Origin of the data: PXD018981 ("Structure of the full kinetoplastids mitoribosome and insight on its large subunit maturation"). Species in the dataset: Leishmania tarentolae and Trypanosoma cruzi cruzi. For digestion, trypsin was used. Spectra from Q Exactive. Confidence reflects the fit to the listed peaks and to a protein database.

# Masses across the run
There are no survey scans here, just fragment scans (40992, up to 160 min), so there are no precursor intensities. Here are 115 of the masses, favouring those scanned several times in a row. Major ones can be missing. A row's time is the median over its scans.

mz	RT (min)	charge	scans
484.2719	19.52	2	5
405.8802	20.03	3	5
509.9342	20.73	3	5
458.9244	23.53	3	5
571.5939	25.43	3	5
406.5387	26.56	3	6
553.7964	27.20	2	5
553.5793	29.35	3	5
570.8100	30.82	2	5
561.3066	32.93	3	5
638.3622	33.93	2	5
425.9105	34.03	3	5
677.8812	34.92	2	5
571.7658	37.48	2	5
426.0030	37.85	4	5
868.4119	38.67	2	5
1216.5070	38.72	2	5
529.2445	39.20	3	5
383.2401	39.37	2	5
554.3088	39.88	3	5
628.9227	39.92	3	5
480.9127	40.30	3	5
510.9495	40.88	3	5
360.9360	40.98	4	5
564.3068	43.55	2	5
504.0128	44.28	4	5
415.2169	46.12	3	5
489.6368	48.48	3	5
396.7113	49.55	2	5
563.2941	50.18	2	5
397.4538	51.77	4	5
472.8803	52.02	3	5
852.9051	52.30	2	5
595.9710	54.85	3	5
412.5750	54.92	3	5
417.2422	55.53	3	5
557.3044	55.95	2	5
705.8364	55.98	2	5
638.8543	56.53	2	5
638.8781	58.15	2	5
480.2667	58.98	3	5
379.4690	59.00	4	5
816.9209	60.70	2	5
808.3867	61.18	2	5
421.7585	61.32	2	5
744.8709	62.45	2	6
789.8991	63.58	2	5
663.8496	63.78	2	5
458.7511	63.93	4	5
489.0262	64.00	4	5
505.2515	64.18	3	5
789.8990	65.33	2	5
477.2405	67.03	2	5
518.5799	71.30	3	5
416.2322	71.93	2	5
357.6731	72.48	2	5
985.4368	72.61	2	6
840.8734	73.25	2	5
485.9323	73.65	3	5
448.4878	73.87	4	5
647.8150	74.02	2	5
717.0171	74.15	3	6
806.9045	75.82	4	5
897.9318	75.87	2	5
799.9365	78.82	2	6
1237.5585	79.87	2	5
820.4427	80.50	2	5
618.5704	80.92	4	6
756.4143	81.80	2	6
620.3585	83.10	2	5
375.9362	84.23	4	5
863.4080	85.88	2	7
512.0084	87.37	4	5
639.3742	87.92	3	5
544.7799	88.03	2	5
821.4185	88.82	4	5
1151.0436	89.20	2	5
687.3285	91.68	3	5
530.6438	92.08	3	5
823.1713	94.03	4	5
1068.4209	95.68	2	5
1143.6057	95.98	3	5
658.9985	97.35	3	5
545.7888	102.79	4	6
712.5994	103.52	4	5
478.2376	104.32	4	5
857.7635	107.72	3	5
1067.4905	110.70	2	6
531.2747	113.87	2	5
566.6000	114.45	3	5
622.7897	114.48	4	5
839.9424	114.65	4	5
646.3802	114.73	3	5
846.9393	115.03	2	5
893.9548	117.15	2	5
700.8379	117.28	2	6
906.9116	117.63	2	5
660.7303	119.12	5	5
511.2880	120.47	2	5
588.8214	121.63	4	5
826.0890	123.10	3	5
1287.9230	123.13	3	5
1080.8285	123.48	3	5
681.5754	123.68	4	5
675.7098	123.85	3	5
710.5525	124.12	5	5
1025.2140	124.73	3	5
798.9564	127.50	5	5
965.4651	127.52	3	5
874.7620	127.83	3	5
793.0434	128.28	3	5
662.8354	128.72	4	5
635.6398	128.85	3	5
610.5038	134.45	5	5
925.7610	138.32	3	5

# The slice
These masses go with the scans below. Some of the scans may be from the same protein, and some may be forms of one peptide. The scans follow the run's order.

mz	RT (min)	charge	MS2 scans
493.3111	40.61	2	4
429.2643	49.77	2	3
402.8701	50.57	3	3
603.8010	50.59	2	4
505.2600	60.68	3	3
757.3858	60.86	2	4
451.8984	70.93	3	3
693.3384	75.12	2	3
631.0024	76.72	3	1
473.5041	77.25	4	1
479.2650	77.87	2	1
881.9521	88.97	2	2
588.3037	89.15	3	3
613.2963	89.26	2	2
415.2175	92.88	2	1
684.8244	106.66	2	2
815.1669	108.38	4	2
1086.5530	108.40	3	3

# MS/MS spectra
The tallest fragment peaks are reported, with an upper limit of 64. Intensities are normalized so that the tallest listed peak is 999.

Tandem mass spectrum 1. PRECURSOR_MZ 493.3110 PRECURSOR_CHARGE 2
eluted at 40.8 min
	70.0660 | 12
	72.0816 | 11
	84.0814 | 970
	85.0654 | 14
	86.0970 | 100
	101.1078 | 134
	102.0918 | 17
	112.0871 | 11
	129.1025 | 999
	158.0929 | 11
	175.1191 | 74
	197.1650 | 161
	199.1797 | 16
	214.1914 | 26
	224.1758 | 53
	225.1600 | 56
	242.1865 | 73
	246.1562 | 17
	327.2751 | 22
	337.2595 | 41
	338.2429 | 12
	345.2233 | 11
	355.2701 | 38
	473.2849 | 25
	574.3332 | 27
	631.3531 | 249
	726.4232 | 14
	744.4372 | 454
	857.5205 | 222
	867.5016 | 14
Suggested sequence: KLLGTQVAR
Chance of being right: 0.99
Peak identities: {"84.0814": "K-NH3 immonium", "744.4372": "y7", "631.3531": "y6", "857.5205": "y8", "101.1078": "a1", "86.0970": "L/I immonium", "175.1191": "y1", "242.1865": "b2", "225.1600": "b2-NH3", "224.1758": "b2-H2O", "337.2595": "b3-H2O", "355.2701": "b3", "574.3332": "y5", "214.1914": "a2", "473.2849": "y4", "327.2751": "a3", "246.1562": "y2", "726.4232": "y7-H2O", "338.2429": "b3-NH3", "112.0871": "R-NH3 immonium", "72.0816": "V immonium", "345.2233": "y3", "158.0929": "y1-NH3"}

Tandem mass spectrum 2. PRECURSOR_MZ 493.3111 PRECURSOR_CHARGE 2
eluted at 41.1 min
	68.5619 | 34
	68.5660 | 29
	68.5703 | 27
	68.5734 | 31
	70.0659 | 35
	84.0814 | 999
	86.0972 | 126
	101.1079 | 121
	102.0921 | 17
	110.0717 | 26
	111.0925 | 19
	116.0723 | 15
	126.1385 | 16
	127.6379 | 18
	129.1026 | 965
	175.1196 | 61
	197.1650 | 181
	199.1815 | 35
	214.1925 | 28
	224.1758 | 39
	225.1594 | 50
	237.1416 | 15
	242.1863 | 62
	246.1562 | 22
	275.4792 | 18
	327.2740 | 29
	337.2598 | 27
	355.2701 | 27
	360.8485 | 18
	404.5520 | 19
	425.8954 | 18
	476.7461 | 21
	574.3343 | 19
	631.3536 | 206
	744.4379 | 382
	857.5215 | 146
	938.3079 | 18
Same precursor as scan 1 and at about the same time. Shared peaks include scan 1's b2, b3, y1, y2, y5, y6, y7 and y8.
Suggested sequence: KLLGTQVAR
Chance of being right: 0.99
Peak identities: {"84.0814": "K-NH3 immonium", "744.4379": "y7", "631.3536": "y6", "857.5215": "y8", "86.0972": "L/I immonium", "101.1079": "a1", "242.1863": "b2", "175.1196": "y1", "225.1594": "b2-NH3", "224.1758": "b2-H2O", "327.2740": "a3", "214.1925": "a2", "337.2598": "b3-H2O", "355.2701": "b3", "246.1562": "y2", "574.3343": "y5"}

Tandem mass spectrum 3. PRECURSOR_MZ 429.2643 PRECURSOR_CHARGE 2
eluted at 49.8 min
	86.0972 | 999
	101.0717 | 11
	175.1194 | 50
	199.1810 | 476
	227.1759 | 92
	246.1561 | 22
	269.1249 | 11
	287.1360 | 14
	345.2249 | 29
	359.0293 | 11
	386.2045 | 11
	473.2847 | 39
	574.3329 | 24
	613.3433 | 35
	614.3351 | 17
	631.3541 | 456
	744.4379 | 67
Relative to scan 1, the neutral mass is about 128.09 Da lighter. Recurring here: that scan's y1, y2, y3, y4, y5, y6 and y7. Moved by the same mass: scan 1's b3 to 227.1759 (b2 here).
Suggested sequence: LLGTQVAR
Chance of being right: 0.99
Peak identities: {"86.0972": "L/I immonium", "199.1810": "a2", "631.3541": "y6", "227.1759": "b2", "744.4379": "y7", "175.1194": "y1", "473.2847": "y4", "613.3433": "y6-H2O", "345.2249": "y3", "574.3329": "y5", "246.1561": "y2", "287.1360": "internal GTQ", "269.1249": "internal GTQ-H2O", "386.2045": "internal GTQV", "101.0717": "Q immonium"}

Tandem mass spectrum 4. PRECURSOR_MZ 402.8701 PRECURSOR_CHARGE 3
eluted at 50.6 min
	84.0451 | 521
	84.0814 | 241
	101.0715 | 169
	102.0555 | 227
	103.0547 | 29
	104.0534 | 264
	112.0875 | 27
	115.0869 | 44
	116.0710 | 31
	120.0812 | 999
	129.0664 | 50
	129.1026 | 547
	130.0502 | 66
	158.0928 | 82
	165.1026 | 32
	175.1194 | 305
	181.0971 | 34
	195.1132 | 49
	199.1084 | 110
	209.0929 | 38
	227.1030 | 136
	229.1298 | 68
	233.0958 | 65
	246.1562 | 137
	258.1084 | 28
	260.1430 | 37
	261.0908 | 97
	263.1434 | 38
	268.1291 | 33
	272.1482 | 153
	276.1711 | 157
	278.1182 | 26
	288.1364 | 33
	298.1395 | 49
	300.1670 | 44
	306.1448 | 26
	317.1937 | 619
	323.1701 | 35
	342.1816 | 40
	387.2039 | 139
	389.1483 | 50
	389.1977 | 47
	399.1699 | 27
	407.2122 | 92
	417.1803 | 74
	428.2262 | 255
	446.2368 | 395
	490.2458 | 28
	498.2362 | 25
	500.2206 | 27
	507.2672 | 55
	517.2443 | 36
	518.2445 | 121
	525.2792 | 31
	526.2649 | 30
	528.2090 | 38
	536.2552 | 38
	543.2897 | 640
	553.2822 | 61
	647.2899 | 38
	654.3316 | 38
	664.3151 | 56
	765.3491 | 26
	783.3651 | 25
Suggested sequence: FKMEQPEAAR
Chance of being right: 0.98
Peak identities: {"120.0812": "F immonium", "543.2897": "y5", "317.1937": "y3", "84.0451": "E-H2O immonium", "446.2368": "y4", "175.1194": "y1", "104.0534": "M immonium", "428.2262": "y4-H2O", "84.0814": "K-NH3 immonium", "102.0555": "E immonium", "101.0715": "Q immonium", "276.1711": "b2", "272.1482": "y5++", "246.1562": "y2", "227.1030": "internal PE", "518.2445": "b4-H2O", "199.1084": "internal PE-CO", "261.0908": "internal ME", "407.2122": "b3", "158.0928": "y1-NH3", "229.1298": "y2-NH3", "233.0958": "internal ME-CO", "664.3151": "b5", "389.1483": "internal MEQ", "298.1395": "internal PEA", "389.1977": "b3-H2O", "300.1670": "y3-NH3", "263.1434": "y5-H2O++", "647.2899": "b5-NH3", "536.2552": "b4", "209.0929": "internal PE-H2O", "260.1430": "internal KM", "517.2443": "internal KMEQ", "525.2792": "y5-H2O", "526.2649": "y5-NH3", "258.1084": "internal EQ", "112.0875": "R-NH3 immonium", "783.3651": "y7-NH3"}

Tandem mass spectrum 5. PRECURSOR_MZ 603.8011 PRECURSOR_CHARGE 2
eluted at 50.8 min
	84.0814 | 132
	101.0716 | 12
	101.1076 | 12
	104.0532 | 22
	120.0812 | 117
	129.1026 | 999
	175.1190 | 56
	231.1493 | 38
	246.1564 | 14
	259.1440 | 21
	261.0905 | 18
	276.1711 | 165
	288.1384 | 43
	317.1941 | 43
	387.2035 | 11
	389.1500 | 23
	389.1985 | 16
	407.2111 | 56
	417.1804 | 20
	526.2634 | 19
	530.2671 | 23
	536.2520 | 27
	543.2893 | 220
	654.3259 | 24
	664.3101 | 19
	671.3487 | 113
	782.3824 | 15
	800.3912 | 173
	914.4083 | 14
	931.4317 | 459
Same neutral mass as scan 4, at another charge and at about the same time. Shared peaks include that scan's b2, b3, b4, b5, y1, y2, y3 and y5.
Suggested sequence: FKMEQPEAAR
Chance of being right: 0.99
Peak identities: {"931.4317": "y8", "543.2893": "y5", "800.3912": "y7", "276.1711": "b2", "84.0814": "K-NH3 immonium", "120.0812": "F immonium", "671.3487": "y6", "175.1190": "y1", "407.2111": "b3", "317.1941": "y3", "536.2520": "b4", "654.3259": "y6-NH3", "389.1500": "internal MEQ", "530.2671": "y9++", "104.0532": "M immonium", "259.1440": "b2-NH3", "664.3101": "b5", "526.2634": "y5-NH3", "261.0905": "internal ME", "389.1985": "b3-H2O", "782.3824": "y7-H2O", "914.4083": "y8-NH3", "246.1564": "y2", "101.1076": "K immonium", "101.0716": "Q immonium"}

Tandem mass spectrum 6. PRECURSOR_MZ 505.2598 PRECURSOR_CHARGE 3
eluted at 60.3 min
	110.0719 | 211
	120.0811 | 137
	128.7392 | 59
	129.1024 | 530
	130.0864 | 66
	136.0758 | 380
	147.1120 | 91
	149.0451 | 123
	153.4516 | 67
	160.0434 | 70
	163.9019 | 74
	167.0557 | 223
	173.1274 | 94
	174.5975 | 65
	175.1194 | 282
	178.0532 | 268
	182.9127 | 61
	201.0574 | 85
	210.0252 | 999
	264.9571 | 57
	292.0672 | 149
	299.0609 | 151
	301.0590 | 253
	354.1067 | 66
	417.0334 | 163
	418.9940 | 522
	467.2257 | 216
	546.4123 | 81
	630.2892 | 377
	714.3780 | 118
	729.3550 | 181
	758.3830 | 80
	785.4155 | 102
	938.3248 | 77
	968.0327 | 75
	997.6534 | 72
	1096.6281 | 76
Suggested sequence: KQLSEQAVYYER
Chance of being right: 0.90
Peak identities: {"136.0758": "Y immonium", "630.2892": "y4", "175.1194": "y1", "467.2257": "y3", "729.3550": "y5", "120.0811": "b2-H2O++", "714.3780": "b6", "785.4155": "b7"}

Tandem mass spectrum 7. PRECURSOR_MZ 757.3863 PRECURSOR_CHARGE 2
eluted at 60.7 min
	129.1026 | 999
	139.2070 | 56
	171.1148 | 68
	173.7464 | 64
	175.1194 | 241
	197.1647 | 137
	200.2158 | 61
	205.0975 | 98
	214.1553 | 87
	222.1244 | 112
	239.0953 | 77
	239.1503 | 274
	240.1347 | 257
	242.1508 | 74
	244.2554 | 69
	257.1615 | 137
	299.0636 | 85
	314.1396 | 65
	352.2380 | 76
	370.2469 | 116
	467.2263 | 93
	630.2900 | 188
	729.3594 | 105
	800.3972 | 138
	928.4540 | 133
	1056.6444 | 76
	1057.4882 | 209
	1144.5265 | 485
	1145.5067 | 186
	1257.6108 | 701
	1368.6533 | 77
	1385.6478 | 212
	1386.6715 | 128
Same neutral mass as scan 6, in a different charge state and at about the same time. Recurring here: that scan's y1, y3, y4 and y5.
Suggested sequence: KQLSEQAVYYER
Chance of being right: 0.99
Peak identities: {"1257.6108": "y10", "1144.5265": "y9", "239.1503": "b2-H2O", "240.1347": "b2-NH3", "175.1194": "y1", "1057.4882": "y8", "630.2900": "y4", "800.3972": "y6", "257.1615": "b2", "928.4540": "y7", "370.2469": "b3", "729.3594": "y5", "467.2263": "y3", "214.1553": "internal QL-CO", "1368.6533": "y11-NH3", "352.2380": "b3-H2O", "242.1508": "internal QL", "171.1148": "internal AV"}

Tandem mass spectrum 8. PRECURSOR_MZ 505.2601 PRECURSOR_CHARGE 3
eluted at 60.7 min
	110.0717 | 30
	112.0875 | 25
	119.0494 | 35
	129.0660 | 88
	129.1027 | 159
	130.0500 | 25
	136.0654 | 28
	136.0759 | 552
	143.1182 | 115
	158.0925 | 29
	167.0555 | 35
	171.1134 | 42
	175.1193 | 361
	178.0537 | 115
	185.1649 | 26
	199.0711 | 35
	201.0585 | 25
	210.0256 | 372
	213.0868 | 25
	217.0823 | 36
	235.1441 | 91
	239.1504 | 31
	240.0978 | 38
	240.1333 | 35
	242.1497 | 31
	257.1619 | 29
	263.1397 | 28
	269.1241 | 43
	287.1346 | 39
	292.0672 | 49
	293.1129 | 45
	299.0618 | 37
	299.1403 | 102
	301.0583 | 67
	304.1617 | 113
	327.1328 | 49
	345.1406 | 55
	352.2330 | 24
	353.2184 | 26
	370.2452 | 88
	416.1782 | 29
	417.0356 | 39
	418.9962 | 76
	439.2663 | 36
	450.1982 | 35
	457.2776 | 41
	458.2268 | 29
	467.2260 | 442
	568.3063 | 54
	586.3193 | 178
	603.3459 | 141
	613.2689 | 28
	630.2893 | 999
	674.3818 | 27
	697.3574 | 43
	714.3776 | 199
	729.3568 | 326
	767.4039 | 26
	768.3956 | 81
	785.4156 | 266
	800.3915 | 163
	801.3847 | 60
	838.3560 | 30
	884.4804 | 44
Same neutral mass as scan 7, in a different charge state and at about the same time. Recurring here: that scan's b2, b3, y1, y3, y4, y5 and y6.
Suggested sequence: KQLSEQAVYYER
Chance of being right: 0.99
Peak identities: {"630.2893": "y4", "136.0759": "Y immonium", "467.2260": "y3", "175.1193": "y1", "729.3568": "y5", "785.4156": "b7", "714.3776": "b6", "586.3193": "b5", "800.3915": "y6", "143.1182": "internal AV-CO", "304.1617": "y2", "299.1403": "internal YY-CO", "235.1441": "internal VY-CO", "370.2452": "b3", "768.3956": "b7-NH3", "345.1406": "internal SEQ", "568.3063": "b5-H2O", "327.1328": "internal YY", "293.1129": "internal YE", "884.4804": "b8", "697.3574": "b6-NH3", "171.1134": "internal AV", "457.2776": "b4", "287.1346": "y2-NH3", "439.2663": "b4-H2O", "217.0823": "internal SE", "450.1982": "y3-NH3", "240.1333": "b2-NH3", "199.0711": "internal SE-H2O", "242.1497": "internal QL", "239.1504": "b2-H2O", "416.1782": "internal SEQA", "458.2268": "internal QLSE", "257.1619": "b2", "158.0925": "y1-NH3", "263.1397": "internal VY", "353.2184": "b3-NH3", "767.4039": "b7-H2O", "112.0875": "R-NH3 immonium", "352.2330": "b3-H2O"}

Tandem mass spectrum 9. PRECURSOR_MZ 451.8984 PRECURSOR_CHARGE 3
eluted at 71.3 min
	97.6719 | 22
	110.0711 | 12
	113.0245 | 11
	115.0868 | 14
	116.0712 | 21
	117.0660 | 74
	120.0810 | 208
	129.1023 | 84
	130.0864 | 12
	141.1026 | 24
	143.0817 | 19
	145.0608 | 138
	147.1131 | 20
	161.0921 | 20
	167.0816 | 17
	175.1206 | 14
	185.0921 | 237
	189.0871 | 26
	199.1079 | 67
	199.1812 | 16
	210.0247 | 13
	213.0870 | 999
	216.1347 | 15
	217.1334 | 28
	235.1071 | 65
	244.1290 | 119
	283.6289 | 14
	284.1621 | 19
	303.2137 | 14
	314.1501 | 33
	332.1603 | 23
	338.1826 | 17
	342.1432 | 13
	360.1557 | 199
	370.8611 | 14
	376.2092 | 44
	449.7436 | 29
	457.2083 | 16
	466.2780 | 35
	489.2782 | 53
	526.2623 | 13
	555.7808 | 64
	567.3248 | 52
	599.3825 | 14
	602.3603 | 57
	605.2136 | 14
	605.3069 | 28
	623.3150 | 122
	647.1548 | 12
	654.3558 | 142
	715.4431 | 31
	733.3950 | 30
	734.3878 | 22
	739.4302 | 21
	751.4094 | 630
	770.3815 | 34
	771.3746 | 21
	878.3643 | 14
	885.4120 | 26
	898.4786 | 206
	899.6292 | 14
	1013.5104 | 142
Suggested sequence: SGVPDFPSTYRK
Chance of being right: 0.99
Peak identities: {"213.0870": "internal PD", "751.4094": "y6", "185.0921": "internal PS", "120.0810": "F immonium", "898.4786": "y7", "360.1557": "internal PDF", "654.3558": "y5", "1013.5104": "y8", "145.0608": "b2", "244.1290": "b3", "129.1023": "y1-H2O", "117.0660": "a2", "555.7808": "y9++", "567.3248": "y4", "376.2092": "y6++", "466.2780": "y3", "314.1501": "internal FPS-H2O", "733.3950": "y6-H2O", "449.7436": "y7++", "605.3069": "internal PSTYR", "189.0871": "internal ST", "332.1603": "internal FPS", "734.3878": "y6-NH3", "161.0921": "internal ST-CO", "147.1131": "y1", "284.1621": "y4++", "167.0816": "internal PS-H2O", "457.2083": "internal PDFP", "216.1347": "a3", "303.2137": "y2", "130.0864": "y1-NH3"}

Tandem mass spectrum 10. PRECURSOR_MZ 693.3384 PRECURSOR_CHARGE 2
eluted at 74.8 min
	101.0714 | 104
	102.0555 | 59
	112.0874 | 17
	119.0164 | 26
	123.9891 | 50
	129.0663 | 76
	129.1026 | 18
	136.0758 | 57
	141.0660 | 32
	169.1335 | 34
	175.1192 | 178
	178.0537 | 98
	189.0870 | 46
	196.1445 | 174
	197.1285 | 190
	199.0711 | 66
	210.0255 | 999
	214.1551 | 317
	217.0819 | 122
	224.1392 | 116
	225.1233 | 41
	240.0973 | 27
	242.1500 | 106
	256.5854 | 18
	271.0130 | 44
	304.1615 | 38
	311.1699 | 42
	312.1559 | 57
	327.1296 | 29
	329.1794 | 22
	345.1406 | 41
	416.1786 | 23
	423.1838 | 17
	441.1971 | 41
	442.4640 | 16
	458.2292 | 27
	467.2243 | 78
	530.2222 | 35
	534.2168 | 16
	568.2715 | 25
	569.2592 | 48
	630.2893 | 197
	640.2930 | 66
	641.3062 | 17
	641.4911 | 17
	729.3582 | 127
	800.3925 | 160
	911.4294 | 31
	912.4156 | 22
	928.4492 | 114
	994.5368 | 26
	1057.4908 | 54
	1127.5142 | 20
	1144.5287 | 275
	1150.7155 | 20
Compared with scan 6, the neutral mass is about 128.10 Da lighter. The peaks in common include that scan's y1, y3, y4 and y5.
Suggested sequence: QLSEQAVYYER
Chance of being right: 0.99
Peak identities: {"214.1551": "a2", "1144.5287": "y9", "630.2893": "y4", "175.1192": "y1", "800.3925": "y6", "729.3582": "y5", "217.0819": "internal SE", "224.1392": "b2-H2O", "928.4492": "y7", "242.1500": "b2", "101.0714": "a1", "467.2243": "y3", "199.0711": "internal SE-H2O", "640.2930": "b6-NH3", "102.0555": "E immonium", "136.0758": "Y immonium", "312.1559": "b3-NH3", "1057.4908": "y8", "569.2592": "b5-NH3", "189.0870": "internal SE-CO", "311.1699": "b3-H2O", "345.1406": "internal SEQ", "441.1971": "b4-NH3", "225.1233": "b2-NH3", "304.1615": "y2", "911.4294": "y7-NH3", "327.1296": "internal SEQ-H2O", "458.2292": "b4", "568.2715": "b5-H2O", "416.1786": "internal SEQA", "329.1794": "b3", "112.0874": "R-NH3 immonium"}

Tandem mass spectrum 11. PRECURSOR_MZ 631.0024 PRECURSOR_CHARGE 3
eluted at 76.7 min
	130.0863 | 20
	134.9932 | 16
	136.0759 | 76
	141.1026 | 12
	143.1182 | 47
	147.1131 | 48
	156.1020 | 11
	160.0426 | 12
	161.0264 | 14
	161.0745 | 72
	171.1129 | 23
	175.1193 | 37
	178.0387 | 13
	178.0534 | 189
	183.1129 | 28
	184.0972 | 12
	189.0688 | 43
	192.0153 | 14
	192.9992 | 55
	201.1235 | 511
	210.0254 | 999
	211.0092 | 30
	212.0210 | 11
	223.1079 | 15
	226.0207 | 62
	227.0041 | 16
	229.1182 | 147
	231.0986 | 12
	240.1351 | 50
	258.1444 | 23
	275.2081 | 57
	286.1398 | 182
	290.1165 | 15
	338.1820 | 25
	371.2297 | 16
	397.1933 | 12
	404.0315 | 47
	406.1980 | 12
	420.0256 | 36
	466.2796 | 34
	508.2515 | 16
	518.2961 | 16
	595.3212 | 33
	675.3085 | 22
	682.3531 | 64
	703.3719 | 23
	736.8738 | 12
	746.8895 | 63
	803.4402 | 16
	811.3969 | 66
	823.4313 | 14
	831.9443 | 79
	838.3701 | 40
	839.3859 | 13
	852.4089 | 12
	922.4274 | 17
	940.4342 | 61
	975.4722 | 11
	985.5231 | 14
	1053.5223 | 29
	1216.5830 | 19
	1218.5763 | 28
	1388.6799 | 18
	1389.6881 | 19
Suggested sequence: DLGLSYTRPLQENEKK
Chance of being right: 0.99
Peak identities: {"201.1235": "a2", "286.1398": "b3", "229.1182": "b2", "831.9443": "y14++", "136.0759": "Y immonium", "746.8895": "y12++", "275.2081": "y2", "147.1131": "y1", "703.3719": "y11++", "258.1444": "a3", "130.0863": "y1-NH3", "803.4402": "y13++", "508.2515": "internal SYTR", "371.2297": "internal LGLS", "518.2961": "y4", "985.5231": "y8", "823.4313": "y14-NH3++"}
Likely interfering peptide: GMTEKQYLEESEKYR (3+), giving y1 175.1193, b2 189.0688, b3 290.1165, y2 338.1820, y3 466.2796, y4 595.3212, b6 675.3085, y5 682.3531, y6 811.3969, y7 940.4342, y8 1053.5223, y9 1216.5830

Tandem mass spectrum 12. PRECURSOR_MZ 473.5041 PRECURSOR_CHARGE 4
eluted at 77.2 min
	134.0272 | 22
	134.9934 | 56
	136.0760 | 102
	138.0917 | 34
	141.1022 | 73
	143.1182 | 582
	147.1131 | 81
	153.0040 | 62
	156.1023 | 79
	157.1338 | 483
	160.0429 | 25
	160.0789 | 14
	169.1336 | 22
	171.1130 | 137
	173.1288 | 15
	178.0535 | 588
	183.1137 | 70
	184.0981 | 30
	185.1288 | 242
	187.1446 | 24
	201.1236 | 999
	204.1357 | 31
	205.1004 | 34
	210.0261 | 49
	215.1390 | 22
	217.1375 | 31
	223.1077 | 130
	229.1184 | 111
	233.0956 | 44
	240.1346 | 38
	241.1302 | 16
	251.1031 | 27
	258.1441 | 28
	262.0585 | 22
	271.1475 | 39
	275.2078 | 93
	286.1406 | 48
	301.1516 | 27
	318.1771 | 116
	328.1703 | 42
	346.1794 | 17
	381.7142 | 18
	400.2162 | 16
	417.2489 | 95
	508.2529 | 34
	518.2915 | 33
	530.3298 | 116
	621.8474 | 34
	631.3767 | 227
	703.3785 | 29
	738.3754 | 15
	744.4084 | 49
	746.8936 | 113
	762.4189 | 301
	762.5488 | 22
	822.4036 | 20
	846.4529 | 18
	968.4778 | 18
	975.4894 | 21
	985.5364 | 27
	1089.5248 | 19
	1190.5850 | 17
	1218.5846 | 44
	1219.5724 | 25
Same neutral mass as scan 11, at another charge. The peaks in common include that scan's b2, b3, y1, y2, y4, y8, y11++ and y12++.
Suggested sequence: DLGLSYTRPLQENEKK
Chance of being right: 0.99
Peak identities: {"201.1236": "a2", "746.8936": "y12++", "229.1184": "b2", "136.0760": "Y immonium", "275.2078": "y2", "147.1131": "y1", "286.1406": "b3", "508.2529": "internal SYTR", "621.8474": "y10++", "518.2915": "y4", "703.3785": "y11++", "258.1441": "a3", "985.5364": "y8", "738.3754": "y12-NH3++"}
Likely interfering peptide: ALMTLVNGK (2+), giving b2 185.1288, y2 204.1357, y3 318.1771, y4 417.2489, y5 530.3298, y6 631.3767, y7 762.4189

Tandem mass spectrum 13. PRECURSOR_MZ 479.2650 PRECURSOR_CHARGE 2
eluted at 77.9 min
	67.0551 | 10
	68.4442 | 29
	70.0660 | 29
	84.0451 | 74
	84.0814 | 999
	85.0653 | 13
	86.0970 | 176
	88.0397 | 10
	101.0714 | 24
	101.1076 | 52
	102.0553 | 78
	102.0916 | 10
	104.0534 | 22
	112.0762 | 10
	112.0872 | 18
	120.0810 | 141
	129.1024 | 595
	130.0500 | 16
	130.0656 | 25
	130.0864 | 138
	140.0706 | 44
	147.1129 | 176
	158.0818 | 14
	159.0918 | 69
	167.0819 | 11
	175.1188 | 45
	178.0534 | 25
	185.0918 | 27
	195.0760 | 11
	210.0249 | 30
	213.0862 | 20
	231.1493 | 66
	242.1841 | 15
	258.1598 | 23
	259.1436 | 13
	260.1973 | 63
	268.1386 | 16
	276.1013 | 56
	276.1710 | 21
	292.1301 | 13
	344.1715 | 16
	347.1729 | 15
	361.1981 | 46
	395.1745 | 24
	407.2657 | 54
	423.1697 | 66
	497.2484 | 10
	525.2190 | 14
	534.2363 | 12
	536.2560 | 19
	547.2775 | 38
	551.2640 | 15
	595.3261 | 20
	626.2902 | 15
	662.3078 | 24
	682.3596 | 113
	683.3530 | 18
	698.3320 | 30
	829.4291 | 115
Suggested sequence: KFSGMFLK
Chance of being right: 0.99
Peak identities: {"84.0814": "K-NH3 immonium", "129.1024": "y1-H2O", "86.0970": "L/I immonium", "147.1129": "y1", "120.0810": "F immonium", "130.0864": "y1-NH3", "829.4291": "y7", "682.3596": "y6", "423.1697": "internal FSGM", "260.1973": "y2", "276.1013": "internal SGM", "407.2657": "y3", "101.1076": "a1", "698.3320": "b6", "258.1598": "b2-H2O", "104.0534": "M immonium", "276.1710": "b2", "595.3261": "y5", "551.2640": "b5", "259.1436": "b2-NH3", "292.1301": "internal FSG", "534.2363": "b5-NH3"}

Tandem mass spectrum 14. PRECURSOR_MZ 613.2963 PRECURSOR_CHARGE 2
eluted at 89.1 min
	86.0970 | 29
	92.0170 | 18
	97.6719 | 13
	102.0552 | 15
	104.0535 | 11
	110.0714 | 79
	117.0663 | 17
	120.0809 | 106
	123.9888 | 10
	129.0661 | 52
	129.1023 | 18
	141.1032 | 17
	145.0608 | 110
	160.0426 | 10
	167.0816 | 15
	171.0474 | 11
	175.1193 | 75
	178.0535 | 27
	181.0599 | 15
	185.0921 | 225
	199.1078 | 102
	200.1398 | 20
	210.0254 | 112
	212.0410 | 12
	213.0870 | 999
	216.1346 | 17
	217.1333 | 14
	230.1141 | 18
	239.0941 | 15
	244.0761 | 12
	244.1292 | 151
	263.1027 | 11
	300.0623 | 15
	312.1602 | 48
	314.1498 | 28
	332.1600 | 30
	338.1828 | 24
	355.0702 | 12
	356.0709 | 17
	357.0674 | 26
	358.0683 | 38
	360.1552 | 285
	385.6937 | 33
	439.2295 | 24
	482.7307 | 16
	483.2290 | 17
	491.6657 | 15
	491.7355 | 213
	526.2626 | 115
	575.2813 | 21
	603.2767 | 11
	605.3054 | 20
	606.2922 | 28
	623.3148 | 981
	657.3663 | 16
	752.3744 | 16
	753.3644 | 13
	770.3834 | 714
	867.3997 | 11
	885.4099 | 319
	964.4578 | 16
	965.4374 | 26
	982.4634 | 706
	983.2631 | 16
Compared with scan 9, the neutral mass is about 128.10 Da lighter. Recurring here: that scan's b2 and b3. Shifted by that mass: that scan's y2 to 175.1193 (y1 here), y3 to 338.1828 (y2 here), y4 to 439.2295 (y3 here), y5 to 526.2626 (y4 here), y6 to 623.3148 (y5 here).
Suggested sequence: SGVPDFPSTYR
Chance of being right: 0.99
Peak identities: {"213.0870": "internal PD", "623.3148": "y5", "770.3834": "y6", "982.4634": "y8", "885.4099": "y7", "360.1552": "internal PDF", "185.0921": "internal PS", "491.7355": "y8++", "244.1292": "b3", "526.2626": "y4", "145.0608": "b2", "120.0809": "F immonium", "175.1193": "y1", "312.1602": "y5++", "385.6937": "y6++", "332.1600": "internal FPS", "606.2922": "y5-NH3", "314.1498": "internal FPS-H2O", "965.4374": "y8-NH3", "338.1828": "y2", "439.2295": "y3", "575.2813": "a6", "605.3054": "y5-H2O", "117.0663": "a2", "216.1346": "a3", "483.2290": "y8-H2O++ isotope", "482.7307": "y8-H2O++", "964.4578": "y8-H2O", "752.3744": "y6-H2O", "167.0816": "internal PS-H2O", "263.1027": "internal DF", "867.3997": "y7-H2O", "603.2767": "b6"}

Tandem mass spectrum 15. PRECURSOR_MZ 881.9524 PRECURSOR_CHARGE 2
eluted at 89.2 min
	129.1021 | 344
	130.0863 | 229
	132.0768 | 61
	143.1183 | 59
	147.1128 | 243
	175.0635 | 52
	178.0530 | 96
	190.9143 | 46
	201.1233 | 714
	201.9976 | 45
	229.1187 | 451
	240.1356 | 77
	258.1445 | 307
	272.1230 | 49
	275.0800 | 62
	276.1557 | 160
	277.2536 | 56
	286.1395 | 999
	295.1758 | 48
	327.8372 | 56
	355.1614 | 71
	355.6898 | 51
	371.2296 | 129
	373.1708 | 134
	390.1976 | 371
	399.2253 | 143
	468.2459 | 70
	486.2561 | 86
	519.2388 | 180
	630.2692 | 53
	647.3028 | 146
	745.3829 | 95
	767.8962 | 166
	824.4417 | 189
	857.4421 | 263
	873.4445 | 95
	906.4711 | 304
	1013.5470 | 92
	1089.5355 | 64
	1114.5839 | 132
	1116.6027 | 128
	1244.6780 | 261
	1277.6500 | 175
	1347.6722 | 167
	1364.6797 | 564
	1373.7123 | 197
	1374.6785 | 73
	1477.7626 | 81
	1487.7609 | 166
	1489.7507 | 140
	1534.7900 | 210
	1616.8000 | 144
Relative to scan 11, this peptide measures about 128.10 Da lighter. Shared peaks include that scan's b2, b3 and y1. Moved by the same mass, divided by the ion's charge: scan 11's y4 to 390.1976 (y3 here), y8 to 857.4421 (y7 here), y14++ to 767.8962 (y13++ here).
Suggested sequence: DLGLSYTRPLQENEK
Chance of being right: 0.99
Peak identities: {"286.1395": "b3", "201.1233": "a2", "1364.6797": "y11", "229.1187": "b2", "390.1976": "y3", "129.1021": "y1-H2O", "258.1445": "a3", "906.4711": "b8", "857.4421": "y7", "1244.6780": "b11", "147.1128": "y1", "130.0863": "y1-NH3", "1534.7900": "y13", "1373.7123": "b12", "824.4417": "y14++", "519.2388": "y4", "1277.6500": "y10", "1347.6722": "y11-NH3", "767.8962": "y13++", "1487.7609": "b13", "276.1557": "y2", "647.3028": "y5", "1616.8000": "b14", "399.2253": "b4", "373.1708": "y3-NH3", "1114.5839": "y9", "371.2296": "a4", "1116.6027": "b10", "873.4445": "parent-NH3++", "1013.5470": "y8", "486.2561": "b5", "1477.7626": "y12", "468.2459": "b5-H2O", "630.2692": "y5-NH3"}

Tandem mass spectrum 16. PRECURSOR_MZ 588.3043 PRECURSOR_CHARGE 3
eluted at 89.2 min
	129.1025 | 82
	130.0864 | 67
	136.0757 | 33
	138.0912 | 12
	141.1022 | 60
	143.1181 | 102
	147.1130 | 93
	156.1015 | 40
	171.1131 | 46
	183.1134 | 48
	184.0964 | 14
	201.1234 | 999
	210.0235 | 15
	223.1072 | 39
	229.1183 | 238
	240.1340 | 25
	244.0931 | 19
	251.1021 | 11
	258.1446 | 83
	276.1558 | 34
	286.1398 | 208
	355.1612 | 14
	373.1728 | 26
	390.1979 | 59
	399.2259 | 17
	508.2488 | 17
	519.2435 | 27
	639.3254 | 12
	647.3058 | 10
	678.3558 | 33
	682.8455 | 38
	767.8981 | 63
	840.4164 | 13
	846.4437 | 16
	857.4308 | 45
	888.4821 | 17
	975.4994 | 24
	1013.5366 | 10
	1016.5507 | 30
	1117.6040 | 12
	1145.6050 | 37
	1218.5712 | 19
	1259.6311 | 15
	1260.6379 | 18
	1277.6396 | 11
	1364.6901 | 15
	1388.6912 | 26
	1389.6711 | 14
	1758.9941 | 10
The same neutral mass as scan 15, in a different charge state and at about the same time. The peaks in common include scan 15's y3, y4, y5, y7, y8, y10, y11 and y13++.
Suggested sequence: DLGLSYTRPLQENEK
Chance of being right: 0.99
Peak identities: {"201.1234": "a2", "229.1183": "b2", "286.1398": "b3", "143.1181": "internal LG-CO", "147.1130": "y1", "258.1446": "a3", "129.1025": "y1-H2O", "130.0864": "y1-NH3", "767.8981": "y13++", "390.1979": "y3", "171.1131": "internal LG", "857.4308": "y7", "223.1072": "internal SY-CO", "682.8455": "y11++", "276.1558": "y2", "678.3558": "b12-H2O++", "136.0757": "Y immonium", "519.2435": "y4", "373.1728": "y3-NH3", "244.0931": "internal EN", "1260.6379": "y10-NH3", "508.2488": "internal SYTR", "399.2259": "b4", "1364.6901": "y11", "1259.6311": "y10-H2O", "840.4164": "y7-NH3", "639.3254": "y10++", "251.1021": "internal SY", "1277.6396": "y10", "1013.5366": "y8", "647.3058": "y5"}

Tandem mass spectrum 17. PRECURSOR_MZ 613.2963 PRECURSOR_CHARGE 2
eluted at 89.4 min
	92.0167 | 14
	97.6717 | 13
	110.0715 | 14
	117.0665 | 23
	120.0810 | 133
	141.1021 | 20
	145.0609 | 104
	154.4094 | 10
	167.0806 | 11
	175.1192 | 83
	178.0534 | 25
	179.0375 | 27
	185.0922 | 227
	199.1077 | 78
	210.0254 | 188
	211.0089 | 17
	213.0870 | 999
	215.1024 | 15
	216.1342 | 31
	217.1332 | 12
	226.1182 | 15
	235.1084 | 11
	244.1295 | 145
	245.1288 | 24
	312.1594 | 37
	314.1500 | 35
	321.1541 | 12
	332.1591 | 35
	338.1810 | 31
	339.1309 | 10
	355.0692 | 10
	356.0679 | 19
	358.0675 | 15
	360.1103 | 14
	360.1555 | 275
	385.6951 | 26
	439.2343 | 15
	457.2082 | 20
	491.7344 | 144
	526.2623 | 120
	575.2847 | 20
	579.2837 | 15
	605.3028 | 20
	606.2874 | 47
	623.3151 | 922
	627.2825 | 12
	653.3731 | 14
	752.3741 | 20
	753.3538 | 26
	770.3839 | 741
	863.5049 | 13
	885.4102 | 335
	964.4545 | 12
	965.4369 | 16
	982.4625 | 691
The same precursor as scan 14 and at about the same time. Shared peaks include that scan's y4, y5, y5++, y6, y6++, y7, y8 and y8++.
Suggested sequence: SGVPDFPSTYR
Chance of being right: 0.99
Peak identities: {"213.0870": "internal PD", "623.3151": "y5", "770.3839": "y6", "982.4625": "y8", "885.4102": "y7", "360.1555": "internal PDF", "185.0922": "internal PS", "244.1295": "b3", "491.7344": "y8++", "120.0810": "F immonium", "526.2623": "y4", "145.0609": "b2", "175.1192": "y1", "606.2874": "y5-NH3", "312.1594": "y5++", "332.1591": "internal FPS", "314.1500": "internal FPS-H2O", "338.1810": "y2", "216.1342": "a3", "753.3538": "y6-NH3", "385.6951": "y6++", "245.1288": "internal FP", "117.0665": "a2", "752.3741": "y6-H2O", "605.3028": "y5-H2O", "457.2082": "internal PDFP", "965.4369": "y8-NH3", "226.1182": "b3-H2O", "439.2343": "y3", "964.4545": "y8-H2O", "321.1541": "y2-NH3", "217.1332": "internal FP-CO", "167.0806": "internal PS-H2O"}

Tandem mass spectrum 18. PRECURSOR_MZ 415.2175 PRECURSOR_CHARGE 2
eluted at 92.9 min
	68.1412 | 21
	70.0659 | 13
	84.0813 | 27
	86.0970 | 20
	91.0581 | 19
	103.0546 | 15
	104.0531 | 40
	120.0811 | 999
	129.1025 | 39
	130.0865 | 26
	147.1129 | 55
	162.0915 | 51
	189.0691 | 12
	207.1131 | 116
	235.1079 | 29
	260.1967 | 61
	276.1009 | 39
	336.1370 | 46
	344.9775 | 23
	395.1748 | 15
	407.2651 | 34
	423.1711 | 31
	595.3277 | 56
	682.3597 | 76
Against scan 13, the neutral mass is about 128.10 Da lighter. Recurring here: that scan's y1, y2, y3, y5 and y6. Shifted by that mass: scan 13's b5 to 423.1711 (b4 here).
Suggested sequence: FSGMFLK
Chance of being right: 0.99
Peak identities: {"120.0811": "F immonium", "207.1131": "a2", "682.3597": "y6", "260.1967": "y2", "595.3277": "y5", "147.1129": "y1", "336.1370": "internal GMF", "104.0531": "M immonium", "129.1025": "y1-H2O", "276.1009": "internal SGM", "407.2651": "y3", "423.1711": "b4", "235.1079": "b2", "84.0813": "K-NH3 immonium", "130.0865": "y1-NH3", "86.0970": "L/I immonium", "395.1748": "a4", "189.0691": "internal GM"}

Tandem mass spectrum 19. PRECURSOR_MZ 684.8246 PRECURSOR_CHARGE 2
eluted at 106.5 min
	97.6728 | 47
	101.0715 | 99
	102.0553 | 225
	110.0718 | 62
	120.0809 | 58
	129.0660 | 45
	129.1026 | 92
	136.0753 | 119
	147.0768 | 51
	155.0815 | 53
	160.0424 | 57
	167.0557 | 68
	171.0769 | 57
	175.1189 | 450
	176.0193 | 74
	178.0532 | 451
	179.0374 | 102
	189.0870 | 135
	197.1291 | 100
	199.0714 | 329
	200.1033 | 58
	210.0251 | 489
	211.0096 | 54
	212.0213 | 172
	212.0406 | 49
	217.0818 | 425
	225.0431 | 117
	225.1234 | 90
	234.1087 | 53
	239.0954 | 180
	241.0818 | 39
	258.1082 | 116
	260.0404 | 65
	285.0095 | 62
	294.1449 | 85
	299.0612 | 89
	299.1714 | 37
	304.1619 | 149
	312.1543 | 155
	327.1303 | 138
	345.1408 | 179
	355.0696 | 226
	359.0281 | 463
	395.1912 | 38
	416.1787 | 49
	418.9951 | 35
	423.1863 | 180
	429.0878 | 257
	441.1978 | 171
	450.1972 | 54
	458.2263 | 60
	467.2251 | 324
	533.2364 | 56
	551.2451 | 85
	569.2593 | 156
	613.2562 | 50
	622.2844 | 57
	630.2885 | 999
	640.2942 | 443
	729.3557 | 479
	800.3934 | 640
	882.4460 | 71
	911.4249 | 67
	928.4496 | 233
Compared with scan 10, the neutral mass is about 17.03 Da lighter. The peaks in common include that scan's y1, y2, y3, y4, y5, y6 and y7. Shifted by that mass: scan 10's b2 to 225.1234, b3 to 312.1543, b4 to 441.1978.
Suggested sequence: (pyro)-QLSEQAVYYER
Chance of being right: 0.99
Peak identities: {"630.2885": "y4", "800.3934": "y6", "729.3557": "y5", "175.1189": "y1", "640.2942": "b6", "217.0818": "internal SE", "199.0714": "internal SE-H2O", "467.2251": "y3", "928.4496": "y7", "102.0553": "E immonium", "423.1863": "b4-H2O", "345.1408": "internal SEQ", "441.1978": "b4", "569.2593": "b5", "312.1543": "b3", "304.1619": "y2", "327.1303": "internal SEQ-H2O", "189.0870": "internal SE-CO", "136.0753": "Y immonium", "258.1082": "internal EQ", "197.1291": "a2", "101.0715": "Q immonium", "225.1234": "b2", "294.1449": "b3-H2O", "551.2451": "b5-H2O", "911.4249": "y7-NH3", "458.2263": "internal LSEQ", "200.1033": "internal QA", "622.2844": "b6-H2O", "450.1972": "y3-NH3", "613.2562": "y4-NH3", "416.1787": "internal SEQA", "299.1714": "internal QAV"}

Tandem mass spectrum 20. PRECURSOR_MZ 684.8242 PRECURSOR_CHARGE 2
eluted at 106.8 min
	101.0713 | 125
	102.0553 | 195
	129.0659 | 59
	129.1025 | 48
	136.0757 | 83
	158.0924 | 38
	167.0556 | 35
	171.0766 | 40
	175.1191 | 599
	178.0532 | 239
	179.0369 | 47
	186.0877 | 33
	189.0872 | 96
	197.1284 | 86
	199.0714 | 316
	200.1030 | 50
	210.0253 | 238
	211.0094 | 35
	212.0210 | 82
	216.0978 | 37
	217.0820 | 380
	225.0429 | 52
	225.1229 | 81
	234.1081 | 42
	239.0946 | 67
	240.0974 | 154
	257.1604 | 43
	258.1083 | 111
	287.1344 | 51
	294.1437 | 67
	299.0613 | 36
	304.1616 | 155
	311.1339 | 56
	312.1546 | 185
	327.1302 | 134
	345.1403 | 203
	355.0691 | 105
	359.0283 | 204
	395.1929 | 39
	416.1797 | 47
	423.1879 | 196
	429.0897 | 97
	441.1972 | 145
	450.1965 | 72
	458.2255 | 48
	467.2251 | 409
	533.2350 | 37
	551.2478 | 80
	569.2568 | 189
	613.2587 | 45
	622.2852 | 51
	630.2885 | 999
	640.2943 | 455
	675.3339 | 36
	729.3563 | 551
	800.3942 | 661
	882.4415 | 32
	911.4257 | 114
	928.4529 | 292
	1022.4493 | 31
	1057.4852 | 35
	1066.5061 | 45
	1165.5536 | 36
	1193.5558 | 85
Same precursor as scan 19 and at about the same time. Shared peaks include scan 19's b6, y1, y2, y3, y4, y5, y6 and y7.
Suggested sequence: (pyro)-QLSEQAVYYER
Chance of being right: 0.99
Peak identities: {"630.2885": "y4", "800.3942": "y6", "175.1191": "y1", "729.3563": "y5", "640.2943": "b6", "467.2251": "y3", "217.0820": "internal SE", "199.0714": "internal SE-H2O", "928.4529": "y7", "345.1403": "internal SEQ", "423.1879": "b4-H2O", "102.0553": "E immonium", "569.2568": "b5", "312.1546": "b3", "304.1616": "y2", "240.0974": "internal EQ-H2O", "441.1972": "b4", "327.1302": "internal SEQ-H2O", "101.0713": "Q immonium", "911.4257": "y7-NH3", "258.1083": "internal EQ", "189.0872": "internal SE-CO", "197.1284": "a2", "136.0757": "Y immonium", "225.1229": "b2", "551.2478": "b5-H2O", "450.1965": "y3-NH3", "294.1437": "b3-H2O", "287.1344": "y2-NH3", "622.2852": "b6-H2O", "200.1030": "internal QA", "458.2255": "internal LSEQ", "416.1797": "internal SEQA", "613.2587": "y4-NH3", "158.0924": "y1-NH3"}

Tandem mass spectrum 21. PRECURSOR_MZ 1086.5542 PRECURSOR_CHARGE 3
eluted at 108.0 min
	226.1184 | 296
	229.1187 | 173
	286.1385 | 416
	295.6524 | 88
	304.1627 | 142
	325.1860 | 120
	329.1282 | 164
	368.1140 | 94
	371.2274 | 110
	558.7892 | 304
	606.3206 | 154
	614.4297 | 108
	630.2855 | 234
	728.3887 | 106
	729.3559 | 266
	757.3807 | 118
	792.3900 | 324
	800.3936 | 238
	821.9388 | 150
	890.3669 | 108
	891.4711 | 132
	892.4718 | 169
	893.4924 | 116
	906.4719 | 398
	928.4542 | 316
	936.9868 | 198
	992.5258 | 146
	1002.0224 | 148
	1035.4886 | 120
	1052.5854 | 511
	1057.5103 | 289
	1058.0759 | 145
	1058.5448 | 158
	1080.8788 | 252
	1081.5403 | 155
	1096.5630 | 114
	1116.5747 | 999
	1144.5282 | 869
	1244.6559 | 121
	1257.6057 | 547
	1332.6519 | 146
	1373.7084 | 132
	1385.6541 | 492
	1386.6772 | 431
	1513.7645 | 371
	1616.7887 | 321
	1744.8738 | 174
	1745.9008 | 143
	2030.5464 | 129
Relative to scan 12, the neutral mass is about 1366.65 Da heavier. Shared peaks include scan 12's b2 and b3. Moved by the same mass, divided by the ion's charge: that scan's y1 to 1513.7645 (y12 here), y11++ to 1386.6772 (y22++ here).
Suggested sequence: DLGLSYTRPLQENEKKQLSEQAVYYER
Chance of being right: 0.99
Peak identities: {"1144.5282": "y9", "1257.6057": "y10", "1385.6541": "y11", "1386.6772": "y22++", "286.1385": "b3", "906.4719": "b8", "1513.7645": "y12", "1616.7887": "b14", "928.4542": "y7", "1057.5103": "y8", "729.3559": "y5", "1080.8788": "parent-NH3+++", "800.3936": "y6", "630.2855": "y4", "936.9868": "b16++", "1744.8738": "b15", "229.1187": "b2", "992.5258": "b17-NH3++", "304.1627": "y2", "1373.7084": "b12", "1244.6559": "b11", "757.3807": "y12++", "371.2274": "internal LGLS"}

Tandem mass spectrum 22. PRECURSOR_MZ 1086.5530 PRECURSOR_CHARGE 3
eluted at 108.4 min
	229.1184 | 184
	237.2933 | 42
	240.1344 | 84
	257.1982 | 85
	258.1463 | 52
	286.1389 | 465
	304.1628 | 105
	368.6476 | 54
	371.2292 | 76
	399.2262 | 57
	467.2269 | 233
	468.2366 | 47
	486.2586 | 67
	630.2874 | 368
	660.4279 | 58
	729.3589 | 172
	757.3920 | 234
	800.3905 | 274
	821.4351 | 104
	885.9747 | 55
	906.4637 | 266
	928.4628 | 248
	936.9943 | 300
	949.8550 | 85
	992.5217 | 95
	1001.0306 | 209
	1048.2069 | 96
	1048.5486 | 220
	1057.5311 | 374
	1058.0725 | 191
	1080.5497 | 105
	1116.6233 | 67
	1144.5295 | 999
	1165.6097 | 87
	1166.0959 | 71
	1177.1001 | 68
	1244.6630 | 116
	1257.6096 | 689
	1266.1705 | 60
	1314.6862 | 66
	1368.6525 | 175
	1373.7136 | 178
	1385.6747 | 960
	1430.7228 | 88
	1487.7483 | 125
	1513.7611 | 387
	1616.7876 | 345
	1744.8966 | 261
Same precursor as scan 21 and at about the same time. The peaks in common include that scan's y5, y6, y7, y9, y10, y11, y12 and y12++.
Suggested sequence: DLGLSYTRPLQENEKKQLSEQAVYYER
Chance of being right: 0.99
Peak identities: {"1144.5295": "y9", "1385.6747": "y11", "1257.6096": "y10", "286.1389": "b3", "1513.7611": "y12", "630.2874": "y4", "1616.7876": "b14", "936.9943": "b16++", "800.3905": "y6", "906.4637": "b8", "1744.8966": "b15", "928.4628": "y7", "757.3920": "y12++", "467.2269": "y3", "1048.5486": "b18-H2O++", "1001.0306": "b17++", "229.1184": "b2", "1373.7136": "b12", "1368.6525": "y11-NH3", "729.3589": "y5", "1487.7483": "b13", "1244.6630": "b11", "1080.5497": "parent-H2O+++", "304.1628": "y2", "821.4351": "y13++", "1048.2069": "y26+++", "992.5217": "b17-NH3++", "1165.6097": "b20++", "257.1982": "internal KK", "371.2292": "a4", "1116.6233": "b10", "486.2586": "b5", "1314.6862": "b23++", "399.2262": "b4", "258.1463": "a3", "468.2366": "b5-H2O"}

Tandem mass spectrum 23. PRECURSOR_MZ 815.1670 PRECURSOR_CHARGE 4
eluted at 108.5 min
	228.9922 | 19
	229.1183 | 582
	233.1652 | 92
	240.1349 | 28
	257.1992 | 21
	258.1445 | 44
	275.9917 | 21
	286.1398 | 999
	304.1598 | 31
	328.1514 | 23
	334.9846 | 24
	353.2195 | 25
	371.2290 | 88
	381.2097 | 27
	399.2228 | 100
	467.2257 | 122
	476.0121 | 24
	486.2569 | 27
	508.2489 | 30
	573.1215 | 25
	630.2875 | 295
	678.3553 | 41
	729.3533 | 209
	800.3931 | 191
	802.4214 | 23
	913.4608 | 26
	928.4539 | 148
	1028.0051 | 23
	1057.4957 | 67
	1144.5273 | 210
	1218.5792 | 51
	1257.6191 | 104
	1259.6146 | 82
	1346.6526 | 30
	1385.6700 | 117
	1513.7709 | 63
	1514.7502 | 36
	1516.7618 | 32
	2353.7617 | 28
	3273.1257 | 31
Same neutral mass as scan 22, in a different charge state and at about the same time. Recurring here: scan 22's y4, y5, y6, y7, y9, y10, y11 and y12.
Suggested sequence: DLGLSYTRPLQENEKKQLSEQAVYYER
Chance of being right: 0.99
Peak identities: {"286.1398": "b3", "229.1183": "b2", "630.2875": "y4", "1144.5273": "y9", "729.3533": "y5", "800.3931": "y6", "928.4539": "y7", "467.2257": "y3", "1385.6700": "y11", "1257.6191": "y10", "399.2228": "b4", "371.2290": "a4", "1057.4957": "y8", "1513.7709": "y12", "258.1445": "a3", "678.3553": "b12-H2O++", "304.1598": "y2", "508.2489": "internal SYTR", "486.2569": "b5", "381.2097": "b4-H2O", "257.1992": "internal KK"}

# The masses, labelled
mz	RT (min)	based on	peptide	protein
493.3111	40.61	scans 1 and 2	KLLGTQVAR	Uncharacterized protein (A0A640KEI6)
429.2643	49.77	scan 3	LLGTQVAR	Uncharacterized protein (A0A640KEI6)
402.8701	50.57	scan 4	FKMEQPEAAR	Uncharacterized protein (A0A640KEI6)
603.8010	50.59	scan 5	FKMEQPEAAR	Uncharacterized protein (A0A640KEI6)
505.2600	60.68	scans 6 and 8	KQLSEQAVYYER	Uncharacterized protein (A0A640KEI6)
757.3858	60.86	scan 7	KQLSEQAVYYER	Uncharacterized protein (A0A640KEI6)
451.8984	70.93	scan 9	SGVPDFPSTYRK	Uncharacterized protein (A0A640KEI6)
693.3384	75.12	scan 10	QLSEQAVYYER	Uncharacterized protein (A0A640KEI6)
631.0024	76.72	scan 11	DLGLSYTRPLQENEKK	Uncharacterized protein (A0A640KEI6)
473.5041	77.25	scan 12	DLGLSYTRPLQENEKK	Uncharacterized protein (A0A640KEI6)
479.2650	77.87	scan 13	KFSGMFLK	Uncharacterized protein (A0A640KEI6)
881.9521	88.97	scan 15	DLGLSYTRPLQENEK	Uncharacterized protein (A0A640KEI6)
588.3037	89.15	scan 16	DLGLSYTRPLQENEK	Uncharacterized protein (A0A640KEI6)
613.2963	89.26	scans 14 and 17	SGVPDFPSTYR	Uncharacterized protein (A0A640KEI6)
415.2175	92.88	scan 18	FSGMFLK	Uncharacterized protein (A0A640KEI6)
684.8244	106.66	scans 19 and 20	(pyro)-QLSEQAVYYER	Uncharacterized protein (A0A640KEI6)
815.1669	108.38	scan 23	DLGLSYTRPLQENEKKQLSEQAVYYER	Uncharacterized protein (A0A640KEI6)
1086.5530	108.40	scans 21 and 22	DLGLSYTRPLQENEKKQLSEQAVYYER	Uncharacterized protein (A0A640KEI6)

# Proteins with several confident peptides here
- Scans 1, 2, 3, 4, 5, 6, 7, 8, 9, 10, 11, 12, 13, 14, 15, 16, 17, 18, 19, 20, 21, 22 and 23: 12 peptides of Uncharacterized protein (LtaPh_2005600, A0A640KEI6). These scans cover residues 340-366, 370-379, 389-396 and 401-420 of its 429 residues.